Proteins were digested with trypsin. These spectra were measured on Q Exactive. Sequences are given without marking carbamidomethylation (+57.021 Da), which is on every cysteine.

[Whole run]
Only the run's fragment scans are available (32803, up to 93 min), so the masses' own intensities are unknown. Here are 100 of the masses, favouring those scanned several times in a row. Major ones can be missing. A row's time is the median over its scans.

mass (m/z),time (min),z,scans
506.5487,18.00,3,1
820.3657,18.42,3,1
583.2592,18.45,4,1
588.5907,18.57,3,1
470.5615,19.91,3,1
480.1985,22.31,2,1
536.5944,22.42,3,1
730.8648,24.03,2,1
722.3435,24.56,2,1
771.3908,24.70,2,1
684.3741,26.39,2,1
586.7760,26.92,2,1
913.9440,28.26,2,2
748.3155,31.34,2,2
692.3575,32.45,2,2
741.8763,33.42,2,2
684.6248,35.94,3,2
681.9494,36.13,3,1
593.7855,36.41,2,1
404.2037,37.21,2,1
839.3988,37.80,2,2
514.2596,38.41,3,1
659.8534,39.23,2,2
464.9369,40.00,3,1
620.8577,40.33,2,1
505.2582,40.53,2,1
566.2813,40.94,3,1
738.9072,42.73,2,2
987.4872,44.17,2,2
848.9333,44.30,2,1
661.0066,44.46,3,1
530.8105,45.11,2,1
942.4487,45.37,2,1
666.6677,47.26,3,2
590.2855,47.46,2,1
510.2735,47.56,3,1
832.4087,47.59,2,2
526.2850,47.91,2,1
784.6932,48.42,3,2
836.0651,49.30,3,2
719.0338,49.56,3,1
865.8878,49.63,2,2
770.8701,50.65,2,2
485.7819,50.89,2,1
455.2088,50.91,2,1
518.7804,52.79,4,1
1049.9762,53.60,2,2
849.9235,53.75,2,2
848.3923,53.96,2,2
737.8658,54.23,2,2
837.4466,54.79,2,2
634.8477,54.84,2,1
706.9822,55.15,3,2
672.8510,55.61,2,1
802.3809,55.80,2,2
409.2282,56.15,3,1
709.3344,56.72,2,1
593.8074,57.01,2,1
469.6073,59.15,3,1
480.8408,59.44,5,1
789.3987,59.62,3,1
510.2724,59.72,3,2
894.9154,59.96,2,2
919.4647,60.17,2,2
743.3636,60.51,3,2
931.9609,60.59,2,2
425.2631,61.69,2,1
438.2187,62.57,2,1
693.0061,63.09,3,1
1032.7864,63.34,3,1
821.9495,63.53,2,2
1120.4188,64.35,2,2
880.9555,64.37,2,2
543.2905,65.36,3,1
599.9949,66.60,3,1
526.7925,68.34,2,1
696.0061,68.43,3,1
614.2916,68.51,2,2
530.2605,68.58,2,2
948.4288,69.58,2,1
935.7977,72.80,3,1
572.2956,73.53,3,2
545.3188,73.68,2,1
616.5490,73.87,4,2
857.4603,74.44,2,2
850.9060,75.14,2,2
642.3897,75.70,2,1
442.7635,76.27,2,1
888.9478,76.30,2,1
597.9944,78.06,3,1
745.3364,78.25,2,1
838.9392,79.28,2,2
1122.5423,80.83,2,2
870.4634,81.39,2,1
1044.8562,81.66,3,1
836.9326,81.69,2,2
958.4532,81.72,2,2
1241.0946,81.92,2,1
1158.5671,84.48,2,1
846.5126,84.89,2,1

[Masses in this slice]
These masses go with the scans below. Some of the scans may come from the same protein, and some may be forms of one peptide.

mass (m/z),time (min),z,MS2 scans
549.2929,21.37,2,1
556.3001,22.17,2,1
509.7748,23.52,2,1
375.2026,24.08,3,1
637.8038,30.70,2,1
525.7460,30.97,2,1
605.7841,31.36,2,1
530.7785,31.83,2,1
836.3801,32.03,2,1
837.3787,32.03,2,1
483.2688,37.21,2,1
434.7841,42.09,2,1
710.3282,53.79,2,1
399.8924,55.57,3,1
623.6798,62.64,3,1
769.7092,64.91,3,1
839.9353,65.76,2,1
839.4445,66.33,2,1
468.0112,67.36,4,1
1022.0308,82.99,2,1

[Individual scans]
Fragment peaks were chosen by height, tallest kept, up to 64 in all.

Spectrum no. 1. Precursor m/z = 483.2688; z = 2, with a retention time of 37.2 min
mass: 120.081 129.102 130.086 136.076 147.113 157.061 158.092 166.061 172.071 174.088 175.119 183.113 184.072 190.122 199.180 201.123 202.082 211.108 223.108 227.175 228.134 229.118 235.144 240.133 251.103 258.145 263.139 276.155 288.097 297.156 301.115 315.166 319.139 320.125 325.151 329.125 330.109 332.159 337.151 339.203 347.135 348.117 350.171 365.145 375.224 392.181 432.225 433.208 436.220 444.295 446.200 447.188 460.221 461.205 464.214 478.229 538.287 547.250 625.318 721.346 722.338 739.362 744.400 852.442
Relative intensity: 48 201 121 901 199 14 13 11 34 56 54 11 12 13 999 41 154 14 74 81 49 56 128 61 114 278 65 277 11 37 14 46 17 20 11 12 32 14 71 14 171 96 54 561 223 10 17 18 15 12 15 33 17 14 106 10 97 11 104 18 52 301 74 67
Fragment ions: 147.113 [y1], 276.155 [y2], 375.224 [y3], 538.287 [y4], 625.318 [y5], 739.362 [y6], 852.442 [y7], 227.175 [b2], 129.102 [y1-H2O], 130.086 [y1-NH3], 258.145 [y2-H2O], 721.346 [y6-H2O], 722.338 [y6-NH3], 199.180 [a2], 174.088 [internal NS-CO], 184.072 [internal NS-H2O], 201.123 [internal VE-CO], 202.082 [internal NS], 211.108 [internal VE-H2O], 223.108 [internal SY-CO], 228.134 [internal IN], 229.118 [internal VE], 235.144 [internal YV-CO], 251.103 [internal SY], 263.139 [internal YV], 297.156 [internal INS-H2O], 315.166 [internal INS], 332.159 [internal SYV-H2O], 347.135 [internal NSY-H2O], 350.171 [internal SYV], 365.145 [internal NSY], 392.181 [internal YVE], 464.214 [internal NSYV], 478.229 [internal INSY], 136.076 [imm Y]
Shortlist:
* LINSYVEK (99%)

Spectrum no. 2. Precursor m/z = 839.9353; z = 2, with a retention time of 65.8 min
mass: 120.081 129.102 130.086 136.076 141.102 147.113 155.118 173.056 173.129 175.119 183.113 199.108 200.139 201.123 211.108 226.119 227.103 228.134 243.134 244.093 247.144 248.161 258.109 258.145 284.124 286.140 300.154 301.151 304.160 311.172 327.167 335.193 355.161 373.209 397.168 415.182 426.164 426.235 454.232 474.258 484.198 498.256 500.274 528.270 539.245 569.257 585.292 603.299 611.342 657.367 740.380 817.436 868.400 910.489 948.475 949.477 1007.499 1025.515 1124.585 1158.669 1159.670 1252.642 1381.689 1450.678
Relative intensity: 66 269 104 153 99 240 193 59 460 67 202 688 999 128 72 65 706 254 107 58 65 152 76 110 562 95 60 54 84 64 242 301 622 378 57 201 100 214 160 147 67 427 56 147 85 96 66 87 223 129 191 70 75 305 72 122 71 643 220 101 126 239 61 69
Fragment ions: 147.113 [y1], 248.161 [y2], 335.193 [y3], 498.256 [y4], 611.342 [y5], 740.380 [y6], 910.489 [y8], 1025.515 [y9], 1124.585 [y10], 1252.642 [y12], 1381.689 [y13], 201.123 [b2], 129.102 [y1-H2O], 130.086 [y1-NH3], 1007.499 [y9-H2O], 183.113 [b2-H2O], 173.129 [a2], 228.134 [internal GAV], 258.109 [internal EGA], 284.124 [internal PEG], 286.140 [internal AVN(deam)], 300.154 [internal GIE], 355.161 [internal PEGA], 415.182 [internal N(deam)GIE], 454.232 [internal PEGAV], 569.257 [internal PEGAVN(deam)], 136.076 [imm Y]
Shortlist:
* SLPEGAVN(deam)GIEIYSTK (90%)

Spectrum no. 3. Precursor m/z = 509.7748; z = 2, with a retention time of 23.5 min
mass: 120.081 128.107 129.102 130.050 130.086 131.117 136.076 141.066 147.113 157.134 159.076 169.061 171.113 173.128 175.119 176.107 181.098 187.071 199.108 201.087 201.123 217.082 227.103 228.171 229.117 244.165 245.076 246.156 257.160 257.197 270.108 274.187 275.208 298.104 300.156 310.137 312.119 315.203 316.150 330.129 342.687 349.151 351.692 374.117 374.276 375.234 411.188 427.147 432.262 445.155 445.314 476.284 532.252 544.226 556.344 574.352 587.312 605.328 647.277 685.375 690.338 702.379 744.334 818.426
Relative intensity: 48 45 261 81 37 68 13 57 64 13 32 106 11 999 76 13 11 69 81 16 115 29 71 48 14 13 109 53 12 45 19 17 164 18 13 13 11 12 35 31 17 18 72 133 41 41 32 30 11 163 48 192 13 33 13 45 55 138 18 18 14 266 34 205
Fragment ions: 147.113 [y1], 275.208 [y2], 374.276 [y3], 445.314 [y4], 574.352 [y5], 818.426 [y7], 201.123 [b2], 316.150 [b3], 744.334 [b7], 129.102 [y1-H2O], 130.086 [y1-NH3], 257.197 [y2-H2O], 556.344 [y5-H2O], 173.128 [a2], 300.156 [internal EAV], 312.119 [internal EEA-H2O], 330.129 [internal EEA], 374.117 [internal DEE], 445.155 [internal DEEA]
Shortlist:
* SLDEEAVKK (99%)

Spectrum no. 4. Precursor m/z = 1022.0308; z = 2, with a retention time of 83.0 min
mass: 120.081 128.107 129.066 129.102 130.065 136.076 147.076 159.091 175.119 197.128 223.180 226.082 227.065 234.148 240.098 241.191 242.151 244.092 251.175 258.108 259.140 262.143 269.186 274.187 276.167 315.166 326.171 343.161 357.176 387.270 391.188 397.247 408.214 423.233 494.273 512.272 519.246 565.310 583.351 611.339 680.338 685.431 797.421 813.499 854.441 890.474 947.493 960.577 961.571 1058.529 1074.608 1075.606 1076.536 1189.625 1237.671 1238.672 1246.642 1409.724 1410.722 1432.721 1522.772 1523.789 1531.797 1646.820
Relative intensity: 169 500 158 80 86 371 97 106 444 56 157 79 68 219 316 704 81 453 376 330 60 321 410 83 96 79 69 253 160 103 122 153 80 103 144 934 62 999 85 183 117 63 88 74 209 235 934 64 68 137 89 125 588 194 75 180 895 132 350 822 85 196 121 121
Fragment ions: 175.119 [y1], 276.167 [y2], 423.233 [y3], 494.273 [y4], 565.310 [y5], 680.338 [y6], 890.474 [y8], 947.493 [y9], 1076.536 [y10], 1189.625 [y11], 1246.642 [y12], 1432.721 [y13], 1531.797 [y14], 1646.820 [y15], 269.186 [b2], 397.247 [b3], 512.272 [b4], 611.339 [b5], 797.421 [b6], 854.441 [b7], 259.140 [y2-NH3], 1058.529 [y10-H2O], 251.175 [b2-H2O], 128.107 [a1], 241.191 [a2], 242.151 [internal IQ], 244.092 [internal QD], 258.108 [internal DAA], 326.171 [internal PID], 343.161 [internal QDV], 357.176 [internal IQD], 120.081 [imm F], 159.091 [imm W]
Shortlist:
* (ac)-LIQDVWGIEGPIDAAFTR (85%)

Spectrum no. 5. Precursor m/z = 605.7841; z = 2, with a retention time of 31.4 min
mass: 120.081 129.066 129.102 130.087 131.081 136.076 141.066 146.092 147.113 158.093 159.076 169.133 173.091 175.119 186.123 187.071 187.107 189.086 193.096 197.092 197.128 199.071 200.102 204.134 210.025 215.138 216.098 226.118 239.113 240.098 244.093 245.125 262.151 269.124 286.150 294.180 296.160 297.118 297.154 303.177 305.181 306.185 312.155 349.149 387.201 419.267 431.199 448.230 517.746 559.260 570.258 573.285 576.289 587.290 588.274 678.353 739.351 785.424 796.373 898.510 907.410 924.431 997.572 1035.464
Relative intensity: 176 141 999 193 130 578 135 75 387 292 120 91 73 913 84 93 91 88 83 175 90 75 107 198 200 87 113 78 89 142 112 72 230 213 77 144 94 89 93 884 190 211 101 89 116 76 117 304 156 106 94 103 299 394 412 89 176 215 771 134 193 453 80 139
Fragment ions: 175.119 [y1], 262.151 [y2], 448.230 [y3], 576.289 [y4], 739.351 [y5], 796.373 [y6], 924.431 [y7], 570.258 [y9^2+], 159.076 [b2], 158.093 [y1-NH3], 245.125 [y2-NH3], 431.199 [y3-NH3], 559.260 [y4-NH3], 907.410 [y7-NH3], 1035.464 [y8-NH3], 517.746 [y8-H2O^2+], 141.066 [b2-H2O], 269.124 [b3-H2O], 131.081 [a2], 216.098 [internal SQ], 349.149 [internal QGY], 136.076 [imm Y]
Shortlist:
* ASQQGYQWSR (99%)

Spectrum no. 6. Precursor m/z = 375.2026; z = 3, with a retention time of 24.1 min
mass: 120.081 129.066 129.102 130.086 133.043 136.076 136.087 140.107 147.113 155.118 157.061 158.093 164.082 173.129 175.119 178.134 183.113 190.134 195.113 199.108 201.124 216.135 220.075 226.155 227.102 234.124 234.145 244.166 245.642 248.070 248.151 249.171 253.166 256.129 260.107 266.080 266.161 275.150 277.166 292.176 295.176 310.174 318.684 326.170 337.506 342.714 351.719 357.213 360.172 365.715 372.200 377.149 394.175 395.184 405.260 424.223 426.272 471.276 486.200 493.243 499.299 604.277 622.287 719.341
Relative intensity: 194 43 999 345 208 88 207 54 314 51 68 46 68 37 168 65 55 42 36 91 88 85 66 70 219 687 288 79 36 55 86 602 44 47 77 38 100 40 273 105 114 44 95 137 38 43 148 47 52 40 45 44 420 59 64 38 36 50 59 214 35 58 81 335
Fragment ions: 147.113 [y1], 234.145 [y2], 394.175 [y3], 493.243 [y4], 622.287 [y5], 719.341 [y6], 360.172 [y6^2+], 424.223 [y7^2+], 140.107 [b1], 277.166 [b2], 405.260 [b3], 365.715 [b6^2+], 129.102 [y1-H2O], 130.086 [y1-NH3], 216.135 [y2-H2O], 377.149 [y3-NH3], 604.277 [y5-H2O], 249.171 [a2], 326.170 [internal PEV], 486.200 [internal PEVC], 133.043 [imm C(cam)]
Shortlist:
* (+26)-IHKPEVCSK (85%)

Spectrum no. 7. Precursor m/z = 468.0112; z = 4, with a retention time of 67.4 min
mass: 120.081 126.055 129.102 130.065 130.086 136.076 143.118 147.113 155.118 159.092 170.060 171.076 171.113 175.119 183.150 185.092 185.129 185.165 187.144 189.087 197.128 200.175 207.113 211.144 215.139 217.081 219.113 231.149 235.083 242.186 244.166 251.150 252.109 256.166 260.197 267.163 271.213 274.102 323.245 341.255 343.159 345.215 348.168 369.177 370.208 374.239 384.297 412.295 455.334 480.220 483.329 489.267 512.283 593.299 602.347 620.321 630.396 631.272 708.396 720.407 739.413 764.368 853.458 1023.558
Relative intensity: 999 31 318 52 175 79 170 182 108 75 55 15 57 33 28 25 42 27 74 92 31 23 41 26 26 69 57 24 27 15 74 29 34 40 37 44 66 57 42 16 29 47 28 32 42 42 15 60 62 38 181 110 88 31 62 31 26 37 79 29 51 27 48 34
Fragment ions: 147.113 [y1], 260.197 [y2], 374.239 [y3], 489.267 [y4], 602.347 [y5], 739.413 [y6], 370.208 [y6^2+], 853.458 [y7], 1023.558 [y9], 512.283 [y9^2+], 620.321 [y11^2+], 341.255 [b3], 412.295 [b4], 483.329 [b5], 630.396 [b6], 129.102 [y1-H2O], 130.086 [y1-NH3], 242.186 [y2-H2O], 211.144 [b2-NH3], 323.245 [b3-H2O], 200.175 [a2], 384.297 [a4], 455.334 [a5], 143.118 [internal GL-CO], 171.113 [internal GL], 185.129 [internal LA], 189.087 [internal SE-CO], 217.081 [internal SE], 219.113 [internal AF], 251.150 [internal HL], 252.109 [internal NH], 256.166 [internal LAA], 274.102 [internal SEG], 343.159 [internal LDN], 480.220 [internal NHLD], 120.081 [imm F]
Shortlist:
* KVLAAFSEGLNHLDNLK (99%)

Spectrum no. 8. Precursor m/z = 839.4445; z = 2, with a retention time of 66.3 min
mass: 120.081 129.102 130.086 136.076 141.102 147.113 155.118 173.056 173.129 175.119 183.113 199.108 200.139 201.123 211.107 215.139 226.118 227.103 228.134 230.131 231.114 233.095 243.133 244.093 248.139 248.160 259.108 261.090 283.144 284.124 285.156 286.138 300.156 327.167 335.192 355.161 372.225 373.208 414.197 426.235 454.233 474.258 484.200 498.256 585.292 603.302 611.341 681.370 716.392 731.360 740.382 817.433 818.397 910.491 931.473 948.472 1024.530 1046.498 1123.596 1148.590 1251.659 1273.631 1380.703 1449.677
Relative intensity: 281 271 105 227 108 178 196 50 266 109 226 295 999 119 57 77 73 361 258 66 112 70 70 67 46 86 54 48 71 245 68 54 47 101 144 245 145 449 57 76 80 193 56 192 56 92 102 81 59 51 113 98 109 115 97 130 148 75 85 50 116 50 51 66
Against scan 2, this peptide measures about 0.98 Da lighter. Recurring here: scan 2's b2, y1, y2, y3, y4, y5, y6 and y8. Shifted by that mass: that scan's y9 to 1024.530, y10 to 1123.596, y12 to 1251.659, y13 to 1380.703.
Fragment ions: 147.113 [y1], 248.160 [y2], 335.192 [y3], 498.256 [y4], 611.341 [y5], 740.382 [y6], 910.491 [y8], 1024.530 [y9], 1123.596 [y10], 1251.659 [y12], 1380.703 [y13], 201.123 [b2], 129.102 [y1-H2O], 130.086 [y1-NH3], 183.113 [b2-H2O], 173.129 [a2], 228.134 [internal GAV], 284.124 [internal PEG], 285.156 [internal AVN], 300.156 [internal GIE], 355.161 [internal PEGA], 414.197 [internal NGIE], 454.233 [internal PEGAV], 136.076 [imm Y]
Shortlist:
* SLPEGAVNGIEIYSTK (90%)

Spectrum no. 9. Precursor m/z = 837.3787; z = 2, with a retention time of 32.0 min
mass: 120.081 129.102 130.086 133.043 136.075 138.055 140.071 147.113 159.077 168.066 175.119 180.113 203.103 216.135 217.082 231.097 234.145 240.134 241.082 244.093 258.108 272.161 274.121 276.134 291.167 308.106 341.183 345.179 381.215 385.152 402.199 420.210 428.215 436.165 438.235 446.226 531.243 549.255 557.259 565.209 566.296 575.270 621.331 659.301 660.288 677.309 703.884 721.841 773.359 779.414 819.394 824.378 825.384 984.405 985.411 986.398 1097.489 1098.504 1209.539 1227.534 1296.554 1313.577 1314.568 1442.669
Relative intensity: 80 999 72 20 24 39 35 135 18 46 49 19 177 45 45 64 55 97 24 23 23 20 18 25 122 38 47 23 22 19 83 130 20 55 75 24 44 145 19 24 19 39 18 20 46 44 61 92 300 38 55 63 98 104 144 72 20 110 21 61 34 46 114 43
Fragment ions: 147.113 [y1], 234.145 [y2], 291.167 [y3], 420.210 [y4], 549.255 [y5], 677.309 [y6], 824.378 [y7], 984.405 [y8], 1097.489 [y9], 1313.577 [y11], 231.097 [b2], 446.226 [b4], 575.270 [b5], 129.102 [y1-H2O], 130.086 [y1-NH3], 216.135 [y2-H2O], 402.199 [y4-H2O], 531.243 [y5-H2O], 659.301 [y6-H2O], 660.288 [y6-NH3], 1296.554 [y11-NH3], 341.183 [b3-H2O], 428.215 [b4-H2O], 557.259 [b5-H2O], 203.103 [a2], 345.179 [internal EKS], 436.165 [internal CFQ], 565.209 [internal CFQE], 120.081 [imm F], 133.043 [imm C(cam)], 825.384 [y7 iso1], 985.411 [y8 iso1]
Shortlist:
* TEKSEICFQEEGSK picked at isotope +2 (90%)

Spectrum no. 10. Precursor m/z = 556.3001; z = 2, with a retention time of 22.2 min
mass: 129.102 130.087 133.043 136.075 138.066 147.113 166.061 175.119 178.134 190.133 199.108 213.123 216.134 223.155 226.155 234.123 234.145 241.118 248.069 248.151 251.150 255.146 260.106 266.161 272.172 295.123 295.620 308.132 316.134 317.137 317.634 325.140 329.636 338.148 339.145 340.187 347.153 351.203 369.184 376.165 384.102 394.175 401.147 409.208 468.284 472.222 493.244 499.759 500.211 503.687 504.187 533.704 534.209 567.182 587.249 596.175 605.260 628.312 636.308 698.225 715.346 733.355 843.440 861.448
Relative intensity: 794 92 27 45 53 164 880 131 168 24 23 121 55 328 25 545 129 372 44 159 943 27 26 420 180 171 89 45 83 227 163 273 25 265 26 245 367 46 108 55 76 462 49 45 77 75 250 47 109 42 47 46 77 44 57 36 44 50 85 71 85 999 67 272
Relative to scan 6, this peptide measures about 12.00 Da lighter. The peaks in common include scan 6's y1, y2, y3 and y4.
Fragment ions: 147.113 [y1], 234.145 [y2], 394.175 [y3], 493.244 [y4], 636.308 [y5], 733.355 [y6], 861.448 [y7], 499.759 [y8^2+], 251.150 [b2], 129.102 [y1-H2O], 130.087 [y1-NH3], 216.134 [y2-H2O], 376.165 [y3-H2O], 715.346 [y6-H2O], 843.440 [y7-H2O], 351.203 [b6-NH3^2+], 223.155 [a2], 340.187 [internal PE(me)V], 468.284 [internal KPE(me)V], 587.249 [internal PE(me)VCS], 133.043 [imm C(cam)]
Shortlist:
* IHKPE(me)VCSK (90%)

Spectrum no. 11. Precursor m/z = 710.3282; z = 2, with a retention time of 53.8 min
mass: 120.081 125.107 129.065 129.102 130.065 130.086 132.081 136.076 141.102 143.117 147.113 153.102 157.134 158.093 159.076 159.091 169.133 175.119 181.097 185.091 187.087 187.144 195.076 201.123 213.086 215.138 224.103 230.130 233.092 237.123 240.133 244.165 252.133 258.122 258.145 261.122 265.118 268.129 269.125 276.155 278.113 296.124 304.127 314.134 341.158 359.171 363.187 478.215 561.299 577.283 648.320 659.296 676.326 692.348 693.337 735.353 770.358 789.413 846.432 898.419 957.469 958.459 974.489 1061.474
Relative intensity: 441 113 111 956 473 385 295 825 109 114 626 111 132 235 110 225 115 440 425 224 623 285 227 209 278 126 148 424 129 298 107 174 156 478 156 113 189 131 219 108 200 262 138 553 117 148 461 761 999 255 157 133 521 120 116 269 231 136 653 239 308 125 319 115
Fragment ions: 147.113 [y1], 276.155 [y2], 363.187 [y3], 478.215 [y4], 577.283 [y5], 648.320 [y6], 735.353 [y7], 898.419 [y8], 1061.474 [y9], 258.122 [b2], 359.171 [b3], 129.102 [y1-H2O], 130.086 [y1-NH3], 258.145 [y2-H2O], 341.158 [b3-H2O], 230.130 [a2], 136.076 [imm Y], 159.091 [imm W]
Shortlist:
* AWTYYSAVN(deam)SEK (99%)

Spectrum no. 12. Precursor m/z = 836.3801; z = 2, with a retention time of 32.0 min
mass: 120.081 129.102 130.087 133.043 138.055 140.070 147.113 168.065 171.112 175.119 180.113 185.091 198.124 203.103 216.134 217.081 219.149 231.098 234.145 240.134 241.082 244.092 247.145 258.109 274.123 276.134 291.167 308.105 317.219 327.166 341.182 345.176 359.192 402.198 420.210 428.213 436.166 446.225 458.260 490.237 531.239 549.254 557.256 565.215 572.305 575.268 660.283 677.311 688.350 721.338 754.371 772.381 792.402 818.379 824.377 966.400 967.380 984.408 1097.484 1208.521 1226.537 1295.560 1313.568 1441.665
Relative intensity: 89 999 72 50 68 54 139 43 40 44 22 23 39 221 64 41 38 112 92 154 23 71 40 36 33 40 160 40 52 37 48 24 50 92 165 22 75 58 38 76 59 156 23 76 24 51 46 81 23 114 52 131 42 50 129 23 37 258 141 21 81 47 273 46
Fragment ions: 147.113 [y1], 234.145 [y2], 291.167 [y3], 420.210 [y4], 549.254 [y5], 677.311 [y6], 824.377 [y7], 984.408 [y8], 1097.484 [y9], 1226.537 [y10], 1313.568 [y11], 1441.665 [y12], 721.338 [y12^2+], 231.098 [b2], 359.192 [b3], 446.225 [b4], 575.268 [b5], 688.350 [b6], 129.102 [y1-H2O], 130.087 [y1-NH3], 216.134 [y2-H2O], 402.198 [y4-H2O], 531.239 [y5-H2O], 660.283 [y6-NH3], 966.400 [y8-H2O], 967.380 [y8-NH3], 1208.521 [y10-H2O], 1295.560 [y11-H2O], 341.182 [b3-H2O], 428.213 [b4-H2O], 557.256 [b5-H2O], 203.103 [a2], 217.081 [internal SE], 258.109 [internal QE], 274.123 [internal IC], 276.134 [internal FQ], 308.105 [internal CF], 327.166 [internal EKS-H2O], 345.176 [internal EKS], 436.166 [internal CFQ], 458.260 [internal KSEI], 120.081 [imm F], 133.043 [imm C(cam)]
Shortlist:
* TEKSEICFQEEGSK (99%)

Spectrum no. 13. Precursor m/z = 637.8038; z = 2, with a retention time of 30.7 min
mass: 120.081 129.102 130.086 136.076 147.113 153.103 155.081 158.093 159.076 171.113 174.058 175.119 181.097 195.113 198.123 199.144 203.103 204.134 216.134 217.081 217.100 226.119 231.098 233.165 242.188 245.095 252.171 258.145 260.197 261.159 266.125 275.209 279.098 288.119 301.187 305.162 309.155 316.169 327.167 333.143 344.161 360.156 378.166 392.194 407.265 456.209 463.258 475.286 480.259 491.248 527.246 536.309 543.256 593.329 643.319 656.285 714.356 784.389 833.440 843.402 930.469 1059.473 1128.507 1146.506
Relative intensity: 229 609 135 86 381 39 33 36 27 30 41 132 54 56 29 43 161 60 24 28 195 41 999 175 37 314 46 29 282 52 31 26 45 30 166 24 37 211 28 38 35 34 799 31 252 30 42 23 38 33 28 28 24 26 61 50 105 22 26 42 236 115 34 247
Fragment ions: 175.119 [y1], 480.259 [y4], 643.319 [y5], 714.356 [y6], 843.402 [y7], 1059.473 [y9], 1146.506 [y10], 216.134 [b2], 158.093 [y1-NH3], 305.162 [y2-NH3], 392.194 [y3-NH3], 198.123 [b2-H2O], 327.167 [b3-H2O], 120.081 [imm F], 136.076 [imm Y]
Shortlist:
* KSESEAYASFR (99%)

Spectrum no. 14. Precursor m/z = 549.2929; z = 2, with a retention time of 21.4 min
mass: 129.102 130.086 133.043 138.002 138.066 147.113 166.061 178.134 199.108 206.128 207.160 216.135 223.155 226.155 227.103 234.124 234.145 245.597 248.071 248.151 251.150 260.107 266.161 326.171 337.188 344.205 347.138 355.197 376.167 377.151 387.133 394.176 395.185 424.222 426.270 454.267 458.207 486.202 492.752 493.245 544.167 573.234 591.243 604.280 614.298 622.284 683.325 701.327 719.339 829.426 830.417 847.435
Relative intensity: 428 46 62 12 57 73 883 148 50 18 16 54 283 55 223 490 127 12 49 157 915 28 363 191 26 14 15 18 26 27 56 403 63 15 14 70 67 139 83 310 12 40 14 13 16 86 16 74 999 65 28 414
Compared with scan 10, this peptide measures about 14.01 Da lighter. The peaks in common include that scan's b2, y1, y2, y3 and y4. Shifted by that mass, divided by the ion's charge: scan 10's y5 to 622.284, y6 to 719.339, y7 to 847.435, y8^2+ to 492.752.
Fragment ions: 147.113 [y1], 234.145 [y2], 394.176 [y3], 493.245 [y4], 622.284 [y5], 719.339 [y6], 847.435 [y7], 424.222 [y7^2+], 492.752 [y8^2+], 251.150 [b2], 129.102 [y1-H2O], 130.086 [y1-NH3], 216.135 [y2-H2O], 376.167 [y3-H2O], 377.151 [y3-NH3], 604.280 [y5-H2O], 701.327 [y6-H2O], 829.426 [y7-H2O], 223.155 [a2], 199.108 [internal PE-CO], 226.155 [internal KP], 227.103 [internal PE], 248.071 [internal CS], 260.107 [internal VC], 266.161 [internal HK], 326.171 [internal PEV], 337.188 [internal KPE-H2O], 347.138 [internal VCS], 355.197 [internal KPE], 454.267 [internal KPEV], 486.202 [internal PEVC], 573.234 [internal PEVCS], 133.043 [imm C(cam)]
Shortlist:
* IHKPEVCSK (99%)

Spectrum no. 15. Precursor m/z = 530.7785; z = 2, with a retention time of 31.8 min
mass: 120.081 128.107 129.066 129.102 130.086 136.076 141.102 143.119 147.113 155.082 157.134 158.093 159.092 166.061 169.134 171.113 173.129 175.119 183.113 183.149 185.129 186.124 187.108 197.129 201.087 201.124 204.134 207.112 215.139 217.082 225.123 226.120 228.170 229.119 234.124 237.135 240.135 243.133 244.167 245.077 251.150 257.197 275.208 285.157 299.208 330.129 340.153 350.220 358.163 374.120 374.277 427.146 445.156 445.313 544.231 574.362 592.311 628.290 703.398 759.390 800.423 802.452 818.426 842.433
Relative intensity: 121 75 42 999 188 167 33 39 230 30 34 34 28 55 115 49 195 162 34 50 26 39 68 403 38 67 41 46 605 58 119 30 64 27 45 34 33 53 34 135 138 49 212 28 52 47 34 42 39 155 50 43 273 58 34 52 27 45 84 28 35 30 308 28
Against scan 3, this peptide measures about 42.01 Da heavier. Recurring here: scan 3's y1, y2, y3, y4, y5 and y7. Moved by the same mass: scan 3's b2 to 243.133, b3 to 358.163.
Fragment ions: 147.113 [y1], 275.208 [y2], 374.277 [y3], 445.313 [y4], 574.362 [y5], 703.398 [y6], 818.426 [y7], 243.133 [b2], 358.163 [b3], 129.102 [y1-H2O], 130.086 [y1-NH3], 257.197 [y2-H2O], 800.423 [y7-H2O], 225.123 [b2-H2O], 340.153 [b3-H2O], 215.139 [a2], 299.208 [internal AVK], 330.129 [internal EEA], 374.120 [internal DEE], 445.156 [internal DEEA]
Shortlist:
* (ac)-SLDEEAVKK (85%)

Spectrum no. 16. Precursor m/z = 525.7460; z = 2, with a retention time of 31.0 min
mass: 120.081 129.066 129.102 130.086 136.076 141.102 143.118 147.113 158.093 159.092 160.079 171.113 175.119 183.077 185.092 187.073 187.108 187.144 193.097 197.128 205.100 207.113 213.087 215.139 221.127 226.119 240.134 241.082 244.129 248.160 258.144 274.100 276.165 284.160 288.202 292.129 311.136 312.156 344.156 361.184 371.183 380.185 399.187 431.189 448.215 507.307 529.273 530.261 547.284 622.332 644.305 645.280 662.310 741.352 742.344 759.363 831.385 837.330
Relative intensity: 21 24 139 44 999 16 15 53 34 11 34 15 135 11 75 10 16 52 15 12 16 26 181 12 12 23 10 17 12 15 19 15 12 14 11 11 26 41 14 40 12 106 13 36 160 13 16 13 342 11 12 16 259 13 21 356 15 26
Fragment ions: 175.119 [y1], 361.184 [y3], 448.215 [y4], 547.284 [y5], 662.310 [y6], 759.363 [y7], 380.185 [y7^2+], 129.066 [b2], 292.129 [b3], 158.093 [y1-NH3], 344.156 [y3-NH3], 431.189 [y4-NH3], 529.273 [y5-H2O], 530.261 [y5-NH3], 644.305 [y6-H2O], 645.280 [y6-NH3], 741.352 [y7-H2O], 742.344 [y7-NH3], 371.183 [y7-H2O^2+], 185.092 [internal PD-CO], 187.073 [internal GE], 187.108 [internal VS], 213.087 [internal PD], 226.119 [internal VSG-H2O], 244.129 [internal VSG], 312.156 [internal PDV], 399.187 [internal PDVS], 136.076 [imm Y]
Shortlist:
* AGYPDVSGER (99%)

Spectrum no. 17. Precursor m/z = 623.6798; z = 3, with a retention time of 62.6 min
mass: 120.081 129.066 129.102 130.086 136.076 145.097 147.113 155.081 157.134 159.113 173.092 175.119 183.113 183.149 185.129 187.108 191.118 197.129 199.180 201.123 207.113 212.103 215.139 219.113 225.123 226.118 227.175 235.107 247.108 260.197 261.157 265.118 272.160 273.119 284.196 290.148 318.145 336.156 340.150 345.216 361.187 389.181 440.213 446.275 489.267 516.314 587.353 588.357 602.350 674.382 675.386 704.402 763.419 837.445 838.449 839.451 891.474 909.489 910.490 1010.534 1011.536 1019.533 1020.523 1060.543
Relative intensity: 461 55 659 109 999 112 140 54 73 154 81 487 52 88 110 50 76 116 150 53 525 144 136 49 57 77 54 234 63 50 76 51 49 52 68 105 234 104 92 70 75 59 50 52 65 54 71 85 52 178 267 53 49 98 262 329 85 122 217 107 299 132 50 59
Same neutral mass as scan 7, at another charge, but 5 min earlier. Shared peaks include scan 7's y1, y2, y4 and y5.
Fragment ions: 147.113 [y1], 260.197 [y2], 489.267 [y4], 602.350 [y5], 129.102 [y1-H2O], 130.086 [y1-NH3], 120.081 [imm F]
Shortlist:
* KVLAAFSEGLNHLDNLK (90%)

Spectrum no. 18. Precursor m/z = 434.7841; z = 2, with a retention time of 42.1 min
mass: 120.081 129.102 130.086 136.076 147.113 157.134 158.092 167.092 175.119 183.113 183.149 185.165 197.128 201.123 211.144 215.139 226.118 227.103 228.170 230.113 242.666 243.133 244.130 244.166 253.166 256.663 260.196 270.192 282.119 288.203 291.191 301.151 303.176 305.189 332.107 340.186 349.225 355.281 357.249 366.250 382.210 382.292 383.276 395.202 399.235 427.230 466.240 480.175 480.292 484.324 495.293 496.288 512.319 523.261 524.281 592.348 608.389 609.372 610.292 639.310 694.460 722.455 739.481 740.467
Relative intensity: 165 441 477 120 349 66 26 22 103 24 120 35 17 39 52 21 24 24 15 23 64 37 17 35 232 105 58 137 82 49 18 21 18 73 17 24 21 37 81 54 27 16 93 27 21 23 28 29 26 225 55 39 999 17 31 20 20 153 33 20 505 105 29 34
Fragment ions: 147.113 [y1], 260.196 [y2], 357.249 [y3], 270.192 [b2], 383.276 [b3], 512.319 [b4], 256.663 [b4^2+], 609.372 [b5], 305.189 [b5^2+], 722.455 [b6], 129.102 [y1-H2O], 130.086 [y1-NH3], 253.166 [b2-NH3], 366.250 [b3-NH3], 495.293 [b4-NH3], 592.348 [b5-NH3], 355.281 [a3], 484.324 [a4], 694.460 [a6], 183.149 [internal PL-CO], 211.144 [internal PL], 215.139 [internal LE-CO], 227.103 [internal EP], 243.133 [internal LE], 340.186 [internal LEP], 399.235 [internal RLE], 496.288 [internal RLEP]
Shortlist:
* LRLEPLK (90%)

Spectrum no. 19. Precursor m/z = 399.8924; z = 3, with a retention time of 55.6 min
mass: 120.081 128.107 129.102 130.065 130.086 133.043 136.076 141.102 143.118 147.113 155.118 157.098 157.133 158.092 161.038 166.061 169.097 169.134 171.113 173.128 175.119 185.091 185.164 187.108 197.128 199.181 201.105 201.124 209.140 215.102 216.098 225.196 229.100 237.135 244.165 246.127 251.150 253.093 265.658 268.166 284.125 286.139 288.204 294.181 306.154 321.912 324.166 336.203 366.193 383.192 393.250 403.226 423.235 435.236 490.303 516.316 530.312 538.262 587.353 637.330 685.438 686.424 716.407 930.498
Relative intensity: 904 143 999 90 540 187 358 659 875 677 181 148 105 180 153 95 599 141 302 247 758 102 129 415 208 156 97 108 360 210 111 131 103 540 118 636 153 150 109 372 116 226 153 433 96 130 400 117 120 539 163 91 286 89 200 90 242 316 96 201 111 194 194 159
Fragment ions: 147.113 [y1], 294.181 [y2], 393.250 [y3], 197.128 [y3^2+], 530.312 [y4], 265.658 [y4^2+], 716.407 [y6], 930.498 [y8], 169.097 [b2], 268.166 [b3], 383.192 [b4], 129.102 [y1-H2O], 130.086 [y1-NH3], 141.102 [a2], 286.139 [internal AVD], 306.154 [internal SVH-H2O], 324.166 [internal SVH], 336.203 [internal VHV], 423.235 [internal VSVH], 120.081 [imm F]
Shortlist:
* PAVDVSVHVFK (99%)

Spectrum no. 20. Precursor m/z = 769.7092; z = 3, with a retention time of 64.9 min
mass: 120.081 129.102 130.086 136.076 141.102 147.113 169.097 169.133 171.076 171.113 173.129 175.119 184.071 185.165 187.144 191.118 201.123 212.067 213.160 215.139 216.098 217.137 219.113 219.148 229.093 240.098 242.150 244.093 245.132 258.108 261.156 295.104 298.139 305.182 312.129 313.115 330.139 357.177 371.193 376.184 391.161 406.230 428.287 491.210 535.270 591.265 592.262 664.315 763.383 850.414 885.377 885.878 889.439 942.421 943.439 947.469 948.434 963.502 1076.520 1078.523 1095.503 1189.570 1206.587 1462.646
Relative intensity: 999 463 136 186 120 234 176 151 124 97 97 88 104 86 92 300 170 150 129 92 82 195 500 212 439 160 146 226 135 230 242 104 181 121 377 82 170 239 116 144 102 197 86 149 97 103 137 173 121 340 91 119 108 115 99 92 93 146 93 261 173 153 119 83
Fragment ions: 147.113 [y1], 889.439 [y8], 1462.646 [y14], 129.102 [y1-H2O], 130.086 [y1-NH3], 171.076 [b2-H2O], 258.108 [b3-H2O], 371.193 [b4-H2O]
Shortlist:
* STSIVIMLTDGDANSGESRPEK (60%)

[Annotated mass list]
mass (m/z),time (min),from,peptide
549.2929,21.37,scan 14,IHKPEVCSK
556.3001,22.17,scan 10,IHKPE(me)VCSK
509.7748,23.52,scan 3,SLDEEAVKK
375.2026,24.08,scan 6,(+26)-IHKPEVCSK
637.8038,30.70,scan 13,KSESEAYASFR
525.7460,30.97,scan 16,AGYPDVSGER
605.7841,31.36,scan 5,ASQQGYQWSR
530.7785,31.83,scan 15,(ac)-SLDEEAVKK
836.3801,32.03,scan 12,TEKSEICFQEEGSK
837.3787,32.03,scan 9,TEKSEICFQEEGSK picked at isotope +2
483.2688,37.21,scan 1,LINSYVEK
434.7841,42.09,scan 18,LRLEPLK
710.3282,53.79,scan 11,AWTYYSAVN(deam)SEK
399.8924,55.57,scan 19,PAVDVSVHVFK
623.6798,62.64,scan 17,KVLAAFSEGLNHLDNLK
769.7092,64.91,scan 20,STSIVIMLTDGDANSGESRPEK (uncertain)
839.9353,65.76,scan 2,SLPEGAVN(deam)GIEIYSTK
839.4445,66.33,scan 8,SLPEGAVNGIEIYSTK
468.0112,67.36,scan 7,KVLAAFSEGLNHLDNLK
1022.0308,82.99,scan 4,(ac)-LIQDVWGIEGPIDAAFTR